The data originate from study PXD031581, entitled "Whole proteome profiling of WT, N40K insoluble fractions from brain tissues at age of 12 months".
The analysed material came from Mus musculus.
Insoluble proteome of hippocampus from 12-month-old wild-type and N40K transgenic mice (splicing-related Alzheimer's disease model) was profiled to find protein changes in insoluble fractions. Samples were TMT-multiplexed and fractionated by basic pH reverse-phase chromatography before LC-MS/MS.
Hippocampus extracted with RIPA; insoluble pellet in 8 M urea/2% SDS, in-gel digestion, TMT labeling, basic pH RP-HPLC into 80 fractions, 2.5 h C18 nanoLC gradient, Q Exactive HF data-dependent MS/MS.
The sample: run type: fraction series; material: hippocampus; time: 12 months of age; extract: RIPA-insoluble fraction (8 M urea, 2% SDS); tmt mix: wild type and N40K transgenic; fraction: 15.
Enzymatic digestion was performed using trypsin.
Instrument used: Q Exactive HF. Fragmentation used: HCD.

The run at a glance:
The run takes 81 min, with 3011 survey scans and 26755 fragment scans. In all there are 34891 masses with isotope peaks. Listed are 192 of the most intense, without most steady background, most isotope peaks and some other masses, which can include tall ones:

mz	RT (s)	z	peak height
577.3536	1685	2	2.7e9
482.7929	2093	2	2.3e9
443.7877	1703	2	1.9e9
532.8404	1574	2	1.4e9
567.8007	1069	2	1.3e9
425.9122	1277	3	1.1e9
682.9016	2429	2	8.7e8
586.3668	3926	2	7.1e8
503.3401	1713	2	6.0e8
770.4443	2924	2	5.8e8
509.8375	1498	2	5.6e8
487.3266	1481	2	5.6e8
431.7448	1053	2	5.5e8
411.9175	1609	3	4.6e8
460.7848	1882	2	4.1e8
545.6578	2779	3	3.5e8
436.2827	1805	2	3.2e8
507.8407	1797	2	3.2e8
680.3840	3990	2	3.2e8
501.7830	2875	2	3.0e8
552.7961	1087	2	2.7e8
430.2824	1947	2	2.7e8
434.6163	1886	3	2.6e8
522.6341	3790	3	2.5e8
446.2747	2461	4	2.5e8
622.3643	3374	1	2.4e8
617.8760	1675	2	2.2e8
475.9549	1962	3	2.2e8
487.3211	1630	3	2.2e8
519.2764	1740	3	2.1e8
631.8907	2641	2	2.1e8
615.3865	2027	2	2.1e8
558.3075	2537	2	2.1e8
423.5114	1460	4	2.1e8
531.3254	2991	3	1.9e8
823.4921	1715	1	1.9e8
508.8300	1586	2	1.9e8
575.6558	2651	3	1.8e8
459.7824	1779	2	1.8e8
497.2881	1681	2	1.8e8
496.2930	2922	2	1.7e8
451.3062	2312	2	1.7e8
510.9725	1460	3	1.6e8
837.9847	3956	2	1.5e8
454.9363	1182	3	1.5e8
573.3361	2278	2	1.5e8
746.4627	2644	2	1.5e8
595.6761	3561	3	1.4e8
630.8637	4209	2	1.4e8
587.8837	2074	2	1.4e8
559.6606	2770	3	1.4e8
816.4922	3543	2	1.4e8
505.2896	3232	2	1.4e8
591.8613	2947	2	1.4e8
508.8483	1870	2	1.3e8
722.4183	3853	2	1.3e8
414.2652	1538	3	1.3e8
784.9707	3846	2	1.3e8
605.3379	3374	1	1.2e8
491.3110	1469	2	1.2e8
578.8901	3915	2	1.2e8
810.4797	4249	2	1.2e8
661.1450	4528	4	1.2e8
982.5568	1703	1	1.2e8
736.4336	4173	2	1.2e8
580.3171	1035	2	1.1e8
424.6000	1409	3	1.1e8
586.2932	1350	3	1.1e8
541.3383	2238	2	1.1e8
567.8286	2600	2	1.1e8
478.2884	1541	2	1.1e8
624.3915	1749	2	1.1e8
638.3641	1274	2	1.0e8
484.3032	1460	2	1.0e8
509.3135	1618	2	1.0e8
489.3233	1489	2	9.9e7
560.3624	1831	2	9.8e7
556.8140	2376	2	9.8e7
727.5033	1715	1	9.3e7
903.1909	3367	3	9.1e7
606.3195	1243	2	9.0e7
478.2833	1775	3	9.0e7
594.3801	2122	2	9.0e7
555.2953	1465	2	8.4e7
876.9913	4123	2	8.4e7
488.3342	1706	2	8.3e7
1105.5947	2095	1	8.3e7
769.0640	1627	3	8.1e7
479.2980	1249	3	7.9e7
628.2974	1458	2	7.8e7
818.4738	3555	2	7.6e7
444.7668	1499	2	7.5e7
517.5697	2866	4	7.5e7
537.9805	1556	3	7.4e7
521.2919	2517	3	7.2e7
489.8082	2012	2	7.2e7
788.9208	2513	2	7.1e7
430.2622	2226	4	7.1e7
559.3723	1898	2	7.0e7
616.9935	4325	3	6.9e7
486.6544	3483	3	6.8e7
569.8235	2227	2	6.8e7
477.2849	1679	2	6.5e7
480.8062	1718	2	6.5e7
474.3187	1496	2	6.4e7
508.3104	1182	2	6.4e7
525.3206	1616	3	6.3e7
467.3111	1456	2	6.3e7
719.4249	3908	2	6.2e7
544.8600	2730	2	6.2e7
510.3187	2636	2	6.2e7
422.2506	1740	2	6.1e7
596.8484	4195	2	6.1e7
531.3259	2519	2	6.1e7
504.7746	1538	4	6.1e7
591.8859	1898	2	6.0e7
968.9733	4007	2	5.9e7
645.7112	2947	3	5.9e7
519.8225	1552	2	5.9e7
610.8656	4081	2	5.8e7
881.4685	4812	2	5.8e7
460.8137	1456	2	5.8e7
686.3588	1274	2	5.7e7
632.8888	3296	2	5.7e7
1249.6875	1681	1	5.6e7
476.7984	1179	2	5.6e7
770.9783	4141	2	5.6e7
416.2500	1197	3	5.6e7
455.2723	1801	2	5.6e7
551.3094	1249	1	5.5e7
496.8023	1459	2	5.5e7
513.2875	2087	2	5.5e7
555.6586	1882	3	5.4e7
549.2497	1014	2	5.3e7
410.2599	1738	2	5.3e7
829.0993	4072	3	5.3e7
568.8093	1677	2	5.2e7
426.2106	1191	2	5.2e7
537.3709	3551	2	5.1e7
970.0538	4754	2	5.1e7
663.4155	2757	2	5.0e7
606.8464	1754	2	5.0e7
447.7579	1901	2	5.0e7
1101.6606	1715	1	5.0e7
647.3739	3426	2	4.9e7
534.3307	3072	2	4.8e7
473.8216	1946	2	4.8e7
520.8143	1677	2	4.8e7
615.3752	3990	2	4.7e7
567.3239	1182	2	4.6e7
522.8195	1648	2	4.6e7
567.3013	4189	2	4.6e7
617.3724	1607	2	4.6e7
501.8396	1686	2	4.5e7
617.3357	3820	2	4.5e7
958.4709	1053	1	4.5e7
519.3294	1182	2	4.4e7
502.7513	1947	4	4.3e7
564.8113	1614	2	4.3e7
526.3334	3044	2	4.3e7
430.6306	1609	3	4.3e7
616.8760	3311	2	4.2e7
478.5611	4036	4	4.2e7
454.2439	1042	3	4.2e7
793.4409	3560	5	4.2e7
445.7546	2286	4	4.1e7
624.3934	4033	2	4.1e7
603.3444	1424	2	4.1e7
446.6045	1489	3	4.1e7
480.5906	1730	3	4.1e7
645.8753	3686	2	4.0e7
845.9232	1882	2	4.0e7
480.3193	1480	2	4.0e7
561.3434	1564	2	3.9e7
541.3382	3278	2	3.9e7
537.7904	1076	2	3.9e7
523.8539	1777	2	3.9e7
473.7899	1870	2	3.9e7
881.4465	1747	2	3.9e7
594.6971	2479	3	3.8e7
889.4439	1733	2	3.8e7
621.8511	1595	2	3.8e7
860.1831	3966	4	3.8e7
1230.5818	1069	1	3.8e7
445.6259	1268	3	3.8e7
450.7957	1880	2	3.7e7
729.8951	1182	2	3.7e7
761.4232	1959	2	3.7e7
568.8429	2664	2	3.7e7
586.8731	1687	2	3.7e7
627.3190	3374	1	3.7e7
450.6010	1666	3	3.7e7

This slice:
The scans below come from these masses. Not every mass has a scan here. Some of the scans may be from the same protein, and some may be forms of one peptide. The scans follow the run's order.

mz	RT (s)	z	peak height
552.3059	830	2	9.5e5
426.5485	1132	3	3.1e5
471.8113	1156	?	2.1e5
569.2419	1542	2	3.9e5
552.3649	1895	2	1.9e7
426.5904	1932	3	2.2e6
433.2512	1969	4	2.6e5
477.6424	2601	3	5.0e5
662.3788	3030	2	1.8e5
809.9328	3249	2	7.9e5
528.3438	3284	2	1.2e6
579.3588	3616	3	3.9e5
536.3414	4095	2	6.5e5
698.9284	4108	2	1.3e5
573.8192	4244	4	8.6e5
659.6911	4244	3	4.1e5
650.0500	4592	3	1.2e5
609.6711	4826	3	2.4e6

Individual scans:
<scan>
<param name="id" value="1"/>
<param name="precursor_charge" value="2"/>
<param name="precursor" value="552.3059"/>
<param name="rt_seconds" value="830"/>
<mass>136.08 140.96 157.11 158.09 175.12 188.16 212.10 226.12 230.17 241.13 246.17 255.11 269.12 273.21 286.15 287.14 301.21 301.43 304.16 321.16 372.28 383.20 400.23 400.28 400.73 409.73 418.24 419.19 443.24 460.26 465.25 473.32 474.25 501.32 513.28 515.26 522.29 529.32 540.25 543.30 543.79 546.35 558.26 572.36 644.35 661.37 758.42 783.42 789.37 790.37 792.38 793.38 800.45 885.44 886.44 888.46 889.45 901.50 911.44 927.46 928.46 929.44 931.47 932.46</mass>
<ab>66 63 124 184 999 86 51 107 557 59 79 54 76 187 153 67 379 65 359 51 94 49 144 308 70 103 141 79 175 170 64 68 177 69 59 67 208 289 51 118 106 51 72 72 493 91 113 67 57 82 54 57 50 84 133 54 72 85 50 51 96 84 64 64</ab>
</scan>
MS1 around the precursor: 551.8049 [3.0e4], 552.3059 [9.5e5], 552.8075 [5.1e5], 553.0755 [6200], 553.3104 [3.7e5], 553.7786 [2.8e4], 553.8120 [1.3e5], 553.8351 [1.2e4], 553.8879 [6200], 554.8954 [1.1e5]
Best match: (+229.16)-AVEDRER (confidence 99%)
Annotated peaks: 157.11 -> y1-18; 158.09 -> y1-17; 175.12 -> y1; 230.17 -> tag ion; 273.21 -> a1; 286.15 -> y2-18; 287.14 -> y2-17; 301.21 -> b1; 304.16 -> y2; 372.28 -> a2; 400.28 -> b2; 400.73 -> b5^2; 443.24 -> y3-17; 460.26 -> y3; 465.25 -> b6^2; 501.32 -> a3; 529.32 -> b3; 543.30 -> precursor-18^2; 543.79 -> precursor-17^2; 558.26 -> y4-17; 644.35 -> b4; 783.42 -> b5-17; 800.45 -> b5

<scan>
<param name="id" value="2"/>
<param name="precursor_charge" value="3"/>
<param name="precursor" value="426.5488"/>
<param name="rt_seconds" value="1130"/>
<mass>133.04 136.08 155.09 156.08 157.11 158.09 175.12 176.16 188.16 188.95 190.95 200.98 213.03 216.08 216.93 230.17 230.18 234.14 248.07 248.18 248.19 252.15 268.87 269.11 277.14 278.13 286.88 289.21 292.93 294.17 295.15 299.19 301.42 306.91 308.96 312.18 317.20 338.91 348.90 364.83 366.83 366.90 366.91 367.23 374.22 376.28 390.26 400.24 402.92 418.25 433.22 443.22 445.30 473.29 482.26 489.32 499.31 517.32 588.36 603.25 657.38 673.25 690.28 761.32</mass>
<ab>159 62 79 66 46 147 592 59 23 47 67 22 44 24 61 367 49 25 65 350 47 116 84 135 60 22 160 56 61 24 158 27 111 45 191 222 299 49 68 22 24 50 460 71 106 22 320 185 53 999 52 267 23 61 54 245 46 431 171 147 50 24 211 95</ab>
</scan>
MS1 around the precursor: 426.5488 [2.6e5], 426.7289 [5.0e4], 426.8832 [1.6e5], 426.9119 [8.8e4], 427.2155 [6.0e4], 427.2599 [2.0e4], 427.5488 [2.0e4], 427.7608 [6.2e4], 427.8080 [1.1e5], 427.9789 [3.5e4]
Best match: (+229.16)-STVASC(+57.02)MHR (confidence 99%)
Annotated peaks: 133.04 -> imm. C(cam); 157.11 -> y1-18; 158.09 -> y1-17; 175.12 -> y1; 230.17 -> tag ion; 248.07 -> internal SC(+57.02); 269.11 -> internal MH; 289.21 -> a1; 294.17 -> y2-18; 295.15 -> y2-17; 312.18 -> y2; 317.20 -> b1; 390.26 -> a2; 400.24 -> b2-18; 418.25 -> b2; 443.22 -> y3; 489.32 -> a3; 499.31 -> b3-18; 517.32 -> b3; 588.36 -> b4; 603.25 -> y4; 657.38 -> b5-18; 673.25 -> y5-17; 690.28 -> y5; 761.32 -> y6

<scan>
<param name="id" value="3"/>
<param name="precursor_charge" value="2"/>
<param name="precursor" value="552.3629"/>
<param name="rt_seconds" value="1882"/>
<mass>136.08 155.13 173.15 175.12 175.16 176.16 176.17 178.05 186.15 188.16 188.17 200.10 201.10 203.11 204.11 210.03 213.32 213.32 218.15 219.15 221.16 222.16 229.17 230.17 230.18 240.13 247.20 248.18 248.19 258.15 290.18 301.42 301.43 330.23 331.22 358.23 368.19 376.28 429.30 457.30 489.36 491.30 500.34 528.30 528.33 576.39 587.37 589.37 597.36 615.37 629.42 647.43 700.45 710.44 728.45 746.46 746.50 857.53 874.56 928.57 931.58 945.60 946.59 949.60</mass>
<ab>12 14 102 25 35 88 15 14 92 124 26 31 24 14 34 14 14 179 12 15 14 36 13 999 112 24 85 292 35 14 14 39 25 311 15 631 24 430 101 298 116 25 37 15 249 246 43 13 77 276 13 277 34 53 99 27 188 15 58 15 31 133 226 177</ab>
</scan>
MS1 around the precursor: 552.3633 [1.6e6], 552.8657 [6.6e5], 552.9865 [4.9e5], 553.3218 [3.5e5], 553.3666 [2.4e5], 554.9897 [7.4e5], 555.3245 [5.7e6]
Best match: (+229.16)-AGVASLK(+229.16) (confidence 95%)
Annotated peaks: 230.17 -> tag ion; 240.13 -> internal VAS-18; 258.15 -> internal VAS; 330.23 -> a2; 358.23 -> b2; 376.28 -> y1; 429.30 -> a3; 457.30 -> b3; 489.36 -> y2; 500.34 -> a4; 528.33 -> b4; 576.39 -> y3; 587.37 -> a5; 597.36 -> b5-18; 615.37 -> b5; 629.42 -> y4-18; 647.43 -> y4; 700.45 -> a6; 710.44 -> b6-18; 728.45 -> b6; 746.50 -> y5

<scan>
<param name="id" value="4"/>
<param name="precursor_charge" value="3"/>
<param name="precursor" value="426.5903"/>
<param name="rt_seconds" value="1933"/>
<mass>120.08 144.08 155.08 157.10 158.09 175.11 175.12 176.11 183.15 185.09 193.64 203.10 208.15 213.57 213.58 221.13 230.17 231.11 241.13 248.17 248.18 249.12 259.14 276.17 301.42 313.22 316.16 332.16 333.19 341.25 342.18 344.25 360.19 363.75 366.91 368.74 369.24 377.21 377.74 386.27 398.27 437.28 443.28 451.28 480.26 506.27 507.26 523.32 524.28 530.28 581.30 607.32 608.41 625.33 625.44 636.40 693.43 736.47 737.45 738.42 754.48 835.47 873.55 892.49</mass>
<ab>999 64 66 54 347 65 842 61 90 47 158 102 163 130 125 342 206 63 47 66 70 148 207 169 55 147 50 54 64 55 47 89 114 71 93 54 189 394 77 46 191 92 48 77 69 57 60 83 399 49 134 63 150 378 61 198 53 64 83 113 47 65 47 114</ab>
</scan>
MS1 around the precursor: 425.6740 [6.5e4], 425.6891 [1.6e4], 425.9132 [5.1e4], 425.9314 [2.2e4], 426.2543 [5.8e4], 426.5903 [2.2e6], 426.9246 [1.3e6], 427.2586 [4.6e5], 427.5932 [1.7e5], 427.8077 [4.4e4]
Best match: (+229.16)-RGPLTFTTR (confidence 99%)
Annotated peaks: 120.08 -> imm. F; 155.08 -> internal GP; 158.09 -> y1-17; 175.11 -> internal TT-28; 175.12 -> y1; 185.09 -> internal TT-18; 193.64 -> b1^2; 203.10 -> internal TT; 221.13 -> internal TF-28; 230.17 -> tag ion; 231.11 -> internal TF-18; 249.12 -> internal TF; 259.14 -> y2-17; 276.17 -> y2; 360.19 -> y3-17; 368.74 -> b5-18^2; 377.21 -> y3; 377.74 -> b5^2; 386.27 -> b1; 451.28 -> b6^2; 506.27 -> y4-18; 507.26 -> y4-17; 523.32 -> b3-17; 524.28 -> y4; 607.32 -> y5-18; 625.33 -> y5; 636.40 -> b4-17; 736.47 -> b5-18; 737.45 -> b5-17; 738.42 -> y6; 754.48 -> b5; 835.47 -> y7; 892.49 -> y8

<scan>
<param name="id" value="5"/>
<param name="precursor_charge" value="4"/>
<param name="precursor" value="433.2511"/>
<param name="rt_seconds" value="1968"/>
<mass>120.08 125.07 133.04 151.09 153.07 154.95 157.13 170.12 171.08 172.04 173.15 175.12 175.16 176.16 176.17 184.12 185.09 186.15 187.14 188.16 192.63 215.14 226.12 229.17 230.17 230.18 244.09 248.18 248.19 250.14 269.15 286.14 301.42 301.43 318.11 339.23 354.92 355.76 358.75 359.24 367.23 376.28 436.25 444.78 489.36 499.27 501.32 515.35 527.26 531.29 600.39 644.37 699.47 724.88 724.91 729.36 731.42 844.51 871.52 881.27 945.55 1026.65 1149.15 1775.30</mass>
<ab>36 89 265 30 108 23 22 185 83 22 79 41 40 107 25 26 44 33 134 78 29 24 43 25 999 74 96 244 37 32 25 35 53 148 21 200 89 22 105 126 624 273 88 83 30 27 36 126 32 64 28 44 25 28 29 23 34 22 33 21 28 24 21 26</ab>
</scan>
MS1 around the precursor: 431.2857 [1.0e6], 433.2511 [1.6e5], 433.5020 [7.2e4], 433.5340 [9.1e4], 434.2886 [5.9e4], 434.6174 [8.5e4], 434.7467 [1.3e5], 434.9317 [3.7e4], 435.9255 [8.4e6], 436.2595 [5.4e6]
Best match: (+229.16)-HC(+57.02)TTLGDALRK(+229.16) (confidence 99%)
Annotated peaks: 133.04 -> imm. C(cam); 184.12 -> b1^2; 230.17 -> tag ion; 244.09 -> internal GDA; 286.14 -> internal LGD; 339.23 -> a1; 358.75 -> y4^2; 367.23 -> b1; 376.28 -> y1; 444.78 -> y6^2; 499.27 -> a2; 501.32 -> y7^2; 515.35 -> y2-17; 527.26 -> b2; 699.47 -> y4-17; 729.36 -> b4; 871.52 -> y6-17

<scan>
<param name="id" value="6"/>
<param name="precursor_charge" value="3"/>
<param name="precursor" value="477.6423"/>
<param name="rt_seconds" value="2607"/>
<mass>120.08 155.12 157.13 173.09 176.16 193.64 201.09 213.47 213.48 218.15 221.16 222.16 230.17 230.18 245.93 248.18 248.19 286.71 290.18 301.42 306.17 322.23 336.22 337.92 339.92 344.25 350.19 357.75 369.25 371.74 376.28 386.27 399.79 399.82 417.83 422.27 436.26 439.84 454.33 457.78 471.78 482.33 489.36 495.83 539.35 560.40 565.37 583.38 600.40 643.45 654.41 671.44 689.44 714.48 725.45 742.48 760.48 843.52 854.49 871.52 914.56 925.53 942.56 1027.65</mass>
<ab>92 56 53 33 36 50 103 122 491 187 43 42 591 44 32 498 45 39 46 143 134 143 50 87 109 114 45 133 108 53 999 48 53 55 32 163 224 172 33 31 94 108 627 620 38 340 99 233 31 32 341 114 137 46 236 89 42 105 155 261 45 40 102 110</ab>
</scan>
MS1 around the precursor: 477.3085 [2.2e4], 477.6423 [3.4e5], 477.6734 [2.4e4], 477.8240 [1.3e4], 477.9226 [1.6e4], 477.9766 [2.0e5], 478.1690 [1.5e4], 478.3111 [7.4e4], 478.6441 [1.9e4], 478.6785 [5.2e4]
Best match: (+229.16)-RITAAEALK(+229.16) (confidence 99%)
Annotated peaks: 173.09 -> internal TA; 193.64 -> b1^2; 201.09 -> internal AE; 230.17 -> tag ion; 336.22 -> b4^2; 371.74 -> b5^2; 376.28 -> y1; 386.27 -> b1; 436.26 -> b6^2; 457.78 -> y7-18^2; 471.78 -> b7^2; 482.33 -> b2-17; 489.36 -> y2; 560.40 -> y3; 583.38 -> b3-17; 600.40 -> b3; 643.45 -> a4; 654.41 -> b4-17; 671.44 -> b4; 689.44 -> y4; 714.48 -> a5; 725.45 -> b5-17; 742.48 -> b5; 760.48 -> y5; 843.52 -> a6; 854.49 -> b6-17; 871.52 -> b6; 914.56 -> a7; 925.53 -> b7-17; 942.56 -> b7

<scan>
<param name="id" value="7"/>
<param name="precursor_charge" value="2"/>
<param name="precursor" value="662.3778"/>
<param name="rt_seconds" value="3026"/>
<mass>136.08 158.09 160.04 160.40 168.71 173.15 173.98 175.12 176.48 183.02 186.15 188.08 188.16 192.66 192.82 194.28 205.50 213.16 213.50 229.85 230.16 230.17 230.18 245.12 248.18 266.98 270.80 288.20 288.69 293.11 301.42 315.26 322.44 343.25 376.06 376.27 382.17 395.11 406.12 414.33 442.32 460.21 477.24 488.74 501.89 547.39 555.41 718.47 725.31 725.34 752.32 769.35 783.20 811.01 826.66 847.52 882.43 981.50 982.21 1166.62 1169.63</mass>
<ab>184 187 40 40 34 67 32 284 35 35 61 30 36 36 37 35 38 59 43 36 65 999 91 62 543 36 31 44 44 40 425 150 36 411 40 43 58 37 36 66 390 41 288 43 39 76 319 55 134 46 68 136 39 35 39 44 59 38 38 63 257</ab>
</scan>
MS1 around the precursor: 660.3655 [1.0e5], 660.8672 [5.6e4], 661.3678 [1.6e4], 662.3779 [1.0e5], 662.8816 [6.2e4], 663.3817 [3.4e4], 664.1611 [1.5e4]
Best match: (+229.16)-LVIYEGGTSR (confidence 99%)
Annotated peaks: 136.08 -> imm. Y; 158.09 -> y1-17; 175.12 -> y1; 213.16 -> internal VI; 230.17 -> tag ion; 245.12 -> y2-17; 293.11 -> internal YE; 315.26 -> a1; 343.25 -> b1; 414.33 -> a2; 442.32 -> b2; 460.21 -> y5-17; 477.24 -> y5; 555.41 -> b3; 718.47 -> b4; 752.32 -> y7-17; 769.35 -> y7; 847.52 -> b5; 882.43 -> y8; 981.50 -> y9

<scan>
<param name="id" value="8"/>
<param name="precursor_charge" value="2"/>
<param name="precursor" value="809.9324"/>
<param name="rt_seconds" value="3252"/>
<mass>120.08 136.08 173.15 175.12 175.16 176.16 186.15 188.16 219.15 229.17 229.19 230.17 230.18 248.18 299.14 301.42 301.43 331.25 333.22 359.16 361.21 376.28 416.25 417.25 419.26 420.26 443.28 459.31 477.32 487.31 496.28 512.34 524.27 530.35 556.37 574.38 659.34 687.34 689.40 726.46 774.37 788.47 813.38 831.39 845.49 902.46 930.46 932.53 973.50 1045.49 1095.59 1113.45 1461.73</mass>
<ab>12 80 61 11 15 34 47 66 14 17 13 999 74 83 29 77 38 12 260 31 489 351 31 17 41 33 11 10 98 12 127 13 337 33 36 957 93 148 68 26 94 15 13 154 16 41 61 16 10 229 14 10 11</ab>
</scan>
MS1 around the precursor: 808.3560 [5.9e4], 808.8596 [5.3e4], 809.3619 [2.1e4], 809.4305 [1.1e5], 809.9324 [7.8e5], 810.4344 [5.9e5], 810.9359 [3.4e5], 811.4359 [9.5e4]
Best match: (+229.16)-MYYSGVDPTK(+229.16) (confidence 99%)
Annotated peaks: 136.08 -> imm. Y; 230.17 -> tag ion; 333.22 -> a1; 359.16 -> internal SGVD; 361.21 -> b1; 376.28 -> y1; 459.31 -> y2-18; 477.32 -> y2; 496.28 -> a2; 524.27 -> b2; 556.37 -> y3-18; 574.38 -> y3; 659.34 -> a3; 687.34 -> b3; 689.40 -> y4; 774.37 -> b4; 788.47 -> y5; 813.38 -> b5-18; 831.39 -> b5; 845.49 -> y6; 902.46 -> a6; 930.46 -> b6; 932.53 -> y7; 1045.49 -> b7; 1095.59 -> y8

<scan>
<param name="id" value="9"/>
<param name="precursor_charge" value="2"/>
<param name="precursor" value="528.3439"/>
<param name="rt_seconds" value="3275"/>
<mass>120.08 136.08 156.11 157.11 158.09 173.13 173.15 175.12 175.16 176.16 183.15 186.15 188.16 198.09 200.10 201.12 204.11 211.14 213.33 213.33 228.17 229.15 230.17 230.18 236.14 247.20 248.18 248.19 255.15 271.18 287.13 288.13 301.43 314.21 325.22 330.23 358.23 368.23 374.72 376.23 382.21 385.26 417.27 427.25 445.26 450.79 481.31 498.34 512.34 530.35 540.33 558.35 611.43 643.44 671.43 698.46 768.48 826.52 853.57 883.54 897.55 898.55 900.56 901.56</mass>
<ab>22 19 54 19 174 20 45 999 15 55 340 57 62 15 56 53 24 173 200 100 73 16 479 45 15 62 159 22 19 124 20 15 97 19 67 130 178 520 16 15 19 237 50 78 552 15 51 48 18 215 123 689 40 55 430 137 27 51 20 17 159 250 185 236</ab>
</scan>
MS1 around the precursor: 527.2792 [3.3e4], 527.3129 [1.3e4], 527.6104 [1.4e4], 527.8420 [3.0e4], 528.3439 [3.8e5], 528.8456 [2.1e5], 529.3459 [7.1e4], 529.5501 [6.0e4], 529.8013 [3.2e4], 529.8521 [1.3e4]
Best match: (+229.16)-QSIIPLR (confidence 90%); else (+229.16)-QSLLPLR (confidence 10%)
Annotated peaks, taking the likeliest candidate: 157.11 -> y1-18; 158.09 -> y1-17; 173.13 -> internal SI-28; 175.12 -> y1; 183.15 -> internal IP-28; 201.12 -> internal SI; 211.14 -> internal IP; 230.17 -> tag ion; 271.18 -> y2-17; 314.21 -> internal SII; 330.23 -> a1; 358.23 -> b1; 368.23 -> y3-17; 385.26 -> y3; 417.27 -> a2; 427.25 -> b2-18; 445.26 -> b2; 481.31 -> y4-17; 498.34 -> y4; 530.35 -> a3; 540.33 -> b3-18; 558.35 -> b3; 611.43 -> y5; 643.44 -> a4; 671.43 -> b4; 698.46 -> y6; 768.48 -> b5

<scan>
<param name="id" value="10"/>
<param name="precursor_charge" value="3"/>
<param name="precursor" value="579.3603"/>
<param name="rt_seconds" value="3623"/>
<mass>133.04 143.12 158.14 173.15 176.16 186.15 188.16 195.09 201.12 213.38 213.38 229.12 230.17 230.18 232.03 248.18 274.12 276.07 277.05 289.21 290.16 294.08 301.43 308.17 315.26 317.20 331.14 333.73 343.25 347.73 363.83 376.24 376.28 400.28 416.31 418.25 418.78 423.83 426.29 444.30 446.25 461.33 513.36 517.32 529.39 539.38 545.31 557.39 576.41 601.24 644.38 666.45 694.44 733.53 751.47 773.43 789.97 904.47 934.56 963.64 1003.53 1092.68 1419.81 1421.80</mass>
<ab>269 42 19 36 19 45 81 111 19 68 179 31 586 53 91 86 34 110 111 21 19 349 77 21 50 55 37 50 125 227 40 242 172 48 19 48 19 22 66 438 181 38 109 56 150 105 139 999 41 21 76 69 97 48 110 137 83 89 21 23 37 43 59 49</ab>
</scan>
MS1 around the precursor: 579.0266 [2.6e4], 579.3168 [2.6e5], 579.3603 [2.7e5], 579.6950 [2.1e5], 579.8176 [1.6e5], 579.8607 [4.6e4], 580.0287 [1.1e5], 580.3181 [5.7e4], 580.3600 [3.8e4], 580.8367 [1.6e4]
Best match: (+229.16)-SEVVEMVK(+229.16)K(+229.16) (confidence 99%)
Annotated peaks: 230.17 -> tag ion; 289.21 -> a1; 317.20 -> b1; 376.28 -> y1; 418.25 -> a2; 446.25 -> b2; 517.32 -> a3; 545.31 -> b3; 644.38 -> b4; 733.53 -> y2; 773.43 -> b5; 904.47 -> b6; 963.64 -> y4; 1003.53 -> b7; 1092.68 -> y5

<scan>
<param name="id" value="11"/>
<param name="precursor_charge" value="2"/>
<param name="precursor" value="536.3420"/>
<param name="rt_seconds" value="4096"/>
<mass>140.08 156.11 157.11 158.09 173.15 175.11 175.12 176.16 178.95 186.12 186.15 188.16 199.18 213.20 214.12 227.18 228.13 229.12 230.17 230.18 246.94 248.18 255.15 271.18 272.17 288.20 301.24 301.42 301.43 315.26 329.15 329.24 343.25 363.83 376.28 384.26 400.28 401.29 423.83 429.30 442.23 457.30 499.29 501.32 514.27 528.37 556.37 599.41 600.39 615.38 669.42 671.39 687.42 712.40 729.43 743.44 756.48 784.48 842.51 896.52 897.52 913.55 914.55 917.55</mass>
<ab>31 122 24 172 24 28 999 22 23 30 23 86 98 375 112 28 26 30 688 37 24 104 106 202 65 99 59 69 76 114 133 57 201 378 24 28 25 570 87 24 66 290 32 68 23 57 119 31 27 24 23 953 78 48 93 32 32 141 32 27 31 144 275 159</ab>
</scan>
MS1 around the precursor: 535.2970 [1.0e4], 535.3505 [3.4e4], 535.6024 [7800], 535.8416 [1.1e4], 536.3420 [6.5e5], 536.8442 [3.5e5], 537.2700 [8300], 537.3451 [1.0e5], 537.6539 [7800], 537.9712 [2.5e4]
Best match: (+229.16)-LNVDIIR (confidence 98%)
Annotated peaks: 157.11 -> y1-18; 158.09 -> y1-17; 175.12 -> y1; 186.12 -> internal NV-28; 199.18 -> internal II-28; 214.12 -> internal NV; 227.18 -> internal II; 229.12 -> internal DI; 230.17 -> tag ion; 271.18 -> y2-17; 288.20 -> y2; 315.26 -> a1; 329.15 -> internal NVD; 343.25 -> b1; 384.26 -> y3-17; 401.29 -> y3; 429.30 -> a2; 442.23 -> internal NVDI; 457.30 -> b2; 499.29 -> y4-17; 528.37 -> a3; 556.37 -> b3; 615.38 -> y5; 671.39 -> b4; 712.40 -> y6-17; 729.43 -> y6; 756.48 -> a5; 784.48 -> b5

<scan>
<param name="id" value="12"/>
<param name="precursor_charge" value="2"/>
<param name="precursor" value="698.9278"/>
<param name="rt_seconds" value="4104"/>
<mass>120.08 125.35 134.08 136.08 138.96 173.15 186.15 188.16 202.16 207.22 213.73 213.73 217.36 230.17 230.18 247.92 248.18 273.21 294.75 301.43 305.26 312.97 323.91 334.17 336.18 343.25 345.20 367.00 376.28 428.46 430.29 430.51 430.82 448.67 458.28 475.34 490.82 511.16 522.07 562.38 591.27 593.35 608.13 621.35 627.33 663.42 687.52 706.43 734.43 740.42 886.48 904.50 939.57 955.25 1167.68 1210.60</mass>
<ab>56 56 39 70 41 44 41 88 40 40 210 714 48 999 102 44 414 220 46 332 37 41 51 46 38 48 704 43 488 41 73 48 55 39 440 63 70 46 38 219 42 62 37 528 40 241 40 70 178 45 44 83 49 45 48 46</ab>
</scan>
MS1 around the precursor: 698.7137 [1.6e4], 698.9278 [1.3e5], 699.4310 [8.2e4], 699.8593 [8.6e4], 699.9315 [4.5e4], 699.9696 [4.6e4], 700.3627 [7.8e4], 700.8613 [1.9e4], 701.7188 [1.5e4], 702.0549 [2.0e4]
Best match: (+229.16)-DLYITSVK(+229.16) (confidence 99%)
Annotated peaks: 136.08 -> imm. Y; 230.17 -> tag ion; 345.20 -> b1; 376.28 -> y1; 430.29 -> a2; 458.28 -> b2; 475.34 -> y2; 562.38 -> y3; 593.35 -> a3; 621.35 -> b3; 663.42 -> y4; 706.43 -> a4; 734.43 -> b4; 904.50 -> b6-18; 939.57 -> y6

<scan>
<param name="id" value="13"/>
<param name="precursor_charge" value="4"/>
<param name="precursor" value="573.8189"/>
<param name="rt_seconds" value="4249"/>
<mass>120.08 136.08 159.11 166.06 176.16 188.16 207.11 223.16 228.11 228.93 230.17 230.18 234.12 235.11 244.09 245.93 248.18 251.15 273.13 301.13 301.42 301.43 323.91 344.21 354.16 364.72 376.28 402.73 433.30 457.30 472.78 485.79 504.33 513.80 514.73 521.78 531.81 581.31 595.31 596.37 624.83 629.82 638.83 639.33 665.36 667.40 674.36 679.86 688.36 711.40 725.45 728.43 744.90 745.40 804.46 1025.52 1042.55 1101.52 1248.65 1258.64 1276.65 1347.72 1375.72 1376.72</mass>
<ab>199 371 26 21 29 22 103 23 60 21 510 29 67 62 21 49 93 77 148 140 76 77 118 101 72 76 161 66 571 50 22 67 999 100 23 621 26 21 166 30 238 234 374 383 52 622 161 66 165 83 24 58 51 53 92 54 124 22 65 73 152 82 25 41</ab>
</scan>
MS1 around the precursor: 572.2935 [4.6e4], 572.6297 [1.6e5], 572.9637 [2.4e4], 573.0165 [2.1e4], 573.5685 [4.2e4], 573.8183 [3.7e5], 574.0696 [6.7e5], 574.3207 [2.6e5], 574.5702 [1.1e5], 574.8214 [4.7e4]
Best match: (+229.16)-NLRDQADFSVLHYAGK(+229.16) (confidence 99%)
Annotated peaks: 120.08 -> imm. F; 136.08 -> imm. Y; 207.11 -> internal FS-28; 223.16 -> internal LH-28; 230.17 -> tag ion; 235.11 -> internal FS; 244.09 -> internal DQ; 251.15 -> internal LH; 273.13 -> internal HY-28; 301.13 -> internal HY; 344.21 -> b1; 364.72 -> b4^2; 376.28 -> y1; 402.73 -> y5^2; 433.30 -> y2; 457.30 -> b2; 504.33 -> y3; 521.78 -> b7^2; 595.31 -> b8^2; 596.37 -> b3-17; 629.82 -> b9-18^2; 638.83 -> b9^2; 639.33 -> b9^2 13C; 667.40 -> y4; 674.36 -> y10-18^2; 688.36 -> b10^2; 711.40 -> b4-17; 728.43 -> b4; 744.90 -> b11^2; 745.40 -> b11^2 13C; 804.46 -> y5; 1025.52 -> b7-17; 1042.55 -> b7; 1248.65 -> a9; 1258.64 -> b9-18; 1276.65 -> b9; 1347.72 -> y10-18; 1375.72 -> b10; 1376.72 -> b10 13C

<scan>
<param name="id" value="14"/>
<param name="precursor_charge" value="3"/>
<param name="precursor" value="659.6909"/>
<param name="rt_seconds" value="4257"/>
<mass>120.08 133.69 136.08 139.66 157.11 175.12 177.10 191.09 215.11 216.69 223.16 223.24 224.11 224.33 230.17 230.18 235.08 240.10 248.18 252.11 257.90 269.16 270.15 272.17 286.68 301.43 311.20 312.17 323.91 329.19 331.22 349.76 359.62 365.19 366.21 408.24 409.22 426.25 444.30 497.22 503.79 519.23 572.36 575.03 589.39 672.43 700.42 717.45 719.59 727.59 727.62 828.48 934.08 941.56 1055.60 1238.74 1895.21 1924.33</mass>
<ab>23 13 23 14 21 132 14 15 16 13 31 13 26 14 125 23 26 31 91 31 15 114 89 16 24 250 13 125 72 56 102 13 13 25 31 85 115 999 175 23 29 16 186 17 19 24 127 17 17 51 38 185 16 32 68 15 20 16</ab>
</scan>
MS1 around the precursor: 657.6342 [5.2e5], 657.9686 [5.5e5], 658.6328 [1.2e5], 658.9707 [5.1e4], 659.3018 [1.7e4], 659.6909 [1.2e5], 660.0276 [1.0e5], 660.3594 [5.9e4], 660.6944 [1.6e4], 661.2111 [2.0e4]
Best match: (+229.16)-TLQQQINHIMDPPGR (confidence 99%)
Annotated peaks: 157.11 -> y1-18; 175.12 -> y1; 215.11 -> y2-17; 224.11 -> internal NH-28; 230.17 -> tag ion; 252.11 -> internal NH; 312.17 -> y3-17; 329.19 -> y3; 331.22 -> b1; 365.19 -> internal INH; 408.24 -> y4-18; 409.22 -> y4-17; 426.25 -> y4; 444.30 -> b2; 497.22 -> internal HIMD; 572.36 -> b3; 672.43 -> a4; 700.42 -> b4; 828.48 -> b5; 941.56 -> b6; 1055.60 -> b7

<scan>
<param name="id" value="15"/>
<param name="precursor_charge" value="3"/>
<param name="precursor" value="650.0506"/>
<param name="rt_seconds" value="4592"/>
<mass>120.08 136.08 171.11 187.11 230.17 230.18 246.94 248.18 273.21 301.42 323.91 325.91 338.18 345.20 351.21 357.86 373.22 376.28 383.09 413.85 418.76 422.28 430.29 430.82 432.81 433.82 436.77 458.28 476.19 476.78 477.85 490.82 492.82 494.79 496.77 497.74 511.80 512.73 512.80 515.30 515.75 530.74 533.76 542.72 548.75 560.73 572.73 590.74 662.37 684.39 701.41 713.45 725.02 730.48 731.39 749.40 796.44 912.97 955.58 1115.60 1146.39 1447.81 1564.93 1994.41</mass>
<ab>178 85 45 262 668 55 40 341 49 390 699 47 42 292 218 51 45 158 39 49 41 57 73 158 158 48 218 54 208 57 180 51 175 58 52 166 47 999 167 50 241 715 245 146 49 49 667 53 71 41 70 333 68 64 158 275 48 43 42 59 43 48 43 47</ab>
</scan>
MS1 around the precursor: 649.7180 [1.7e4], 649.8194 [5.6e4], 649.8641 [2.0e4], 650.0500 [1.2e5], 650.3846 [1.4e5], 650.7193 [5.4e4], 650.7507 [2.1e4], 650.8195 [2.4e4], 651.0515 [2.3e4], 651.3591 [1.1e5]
Best match: (+229.16)-DLGFSVQELPTRK(+229.16) (confidence 95%)
Annotated peaks: 120.08 -> imm. F; 230.17 -> tag ion; 345.20 -> b1; 376.28 -> y1; 422.28 -> y5^2; 430.29 -> a2; 458.28 -> b2; 515.30 -> b3; 662.37 -> b4; 713.45 -> y4-17; 730.48 -> y4; 731.39 -> b5-18; 749.40 -> b5; 955.58 -> y6-17

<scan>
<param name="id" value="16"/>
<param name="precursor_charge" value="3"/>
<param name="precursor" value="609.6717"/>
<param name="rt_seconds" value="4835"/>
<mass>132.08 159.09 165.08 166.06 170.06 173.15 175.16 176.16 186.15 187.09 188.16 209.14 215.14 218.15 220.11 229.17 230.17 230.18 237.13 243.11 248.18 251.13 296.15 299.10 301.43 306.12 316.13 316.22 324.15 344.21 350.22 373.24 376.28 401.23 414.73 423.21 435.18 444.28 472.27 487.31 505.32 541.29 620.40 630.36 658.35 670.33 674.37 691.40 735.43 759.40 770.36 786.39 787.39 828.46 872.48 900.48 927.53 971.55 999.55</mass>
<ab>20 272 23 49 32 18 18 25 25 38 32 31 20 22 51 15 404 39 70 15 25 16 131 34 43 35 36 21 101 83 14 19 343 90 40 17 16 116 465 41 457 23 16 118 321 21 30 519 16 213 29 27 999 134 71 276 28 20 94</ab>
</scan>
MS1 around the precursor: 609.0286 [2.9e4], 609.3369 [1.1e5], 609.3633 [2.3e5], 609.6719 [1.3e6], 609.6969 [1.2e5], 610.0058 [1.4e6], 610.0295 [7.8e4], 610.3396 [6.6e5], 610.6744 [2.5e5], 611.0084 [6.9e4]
Best match: (+229.16)-NGAWEIVHWEK(+229.16) (confidence 99%)
Annotated peaks: 159.09 -> imm. W; 209.14 -> internal VH-28; 230.17 -> tag ion; 237.13 -> internal VH; 296.15 -> internal HW-28; 316.13 -> internal WE; 316.22 -> a1; 324.15 -> internal HW; 344.21 -> b1; 350.22 -> internal IVH; 373.24 -> a2; 376.28 -> y1; 401.23 -> b2; 414.73 -> y4^2; 423.21 -> internal VHW; 444.28 -> a3; 472.27 -> b3; 487.31 -> y2-18; 505.32 -> y2; 630.36 -> a4; 658.35 -> b4; 674.37 -> y3-17; 691.40 -> y3; 759.40 -> a5; 770.36 -> b5-17; 787.39 -> b5; 828.46 -> y4; 872.48 -> a6; 900.48 -> b6; 927.53 -> y5; 971.55 -> a7; 999.55 -> b7

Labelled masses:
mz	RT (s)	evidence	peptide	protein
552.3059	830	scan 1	(+229.16)-AVEDRER	Myh14
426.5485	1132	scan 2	(+229.16)-STVASC(+57.02)MHR	Camk2a
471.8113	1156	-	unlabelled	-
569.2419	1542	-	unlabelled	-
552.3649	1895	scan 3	(+229.16)-AGVASLK(+229.16)	Adam22
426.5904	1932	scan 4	(+229.16)-RGPLTFTTR	Myh14
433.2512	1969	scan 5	(+229.16)-HC(+57.02)TTLGDALRK(+229.16)	Atp8a1
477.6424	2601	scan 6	(+229.16)-RITAAEALK(+229.16)	Camk2a
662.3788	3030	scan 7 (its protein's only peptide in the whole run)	(+229.16)-LVIYEGGTSR	Avil (rests on one peptide)
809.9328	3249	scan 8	(+229.16)-MYYSGVDPTK(+229.16)	Cp
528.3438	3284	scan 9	(+229.16)-QSIIPLR	Adam22 (or a close relative)
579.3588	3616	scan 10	(+229.16)-SEVVEMVK(+229.16)K(+229.16)	Atp8a1
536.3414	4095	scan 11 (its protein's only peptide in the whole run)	(+229.16)-LNVDIIR	Syt17 (rests on one peptide)
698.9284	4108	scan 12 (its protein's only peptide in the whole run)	(+229.16)-DLYITSVK(+229.16)	Ift80 (rests on one peptide)
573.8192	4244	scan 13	(+229.16)-NLRDQADFSVLHYAGK(+229.16)	Myh14
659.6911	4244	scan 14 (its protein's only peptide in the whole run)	(+229.16)-TLQQQINHIMDPPGR	Tamm41 (rests on one peptide)
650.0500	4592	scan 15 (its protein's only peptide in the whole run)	(+229.16)-DLGFSVQELPTRK(+229.16)	Pcdhgb5 (rests on one peptide)
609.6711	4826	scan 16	(+229.16)-NGAWEIVHWEK(+229.16)	Atp8a1

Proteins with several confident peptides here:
- Scans 1, 4 and 13: 3 peptides of Myosin-14 (Myh14, Q6URW6). These scans cover residues 591-606, 1488-1494 and 1951-1959 of its 2000 residues.
- Scans 2 and 6: 2 peptides of Calcium/calmodulin-dependent protein kinase type II subunit alpha (Camk2a, P11798). These scans cover residues 259-267 and 275-283 of its 478 residues.
- Scans 3 and 9: 2 peptides of Disintegrin and metalloproteinase domain-containing protein 22 (Adam22, Q9R1V6). These scans cover residues 26-32 and 46-52 of its 904 residues. 1 of the peptides could also come from a close relative.
- Scans 5, 10 and 16: 3 peptides of Phospholipid-transporting ATPase IA (Atp8a1, P70704). These scans cover residues 140-150, 726-736 and 782-790 of its 1164 residues.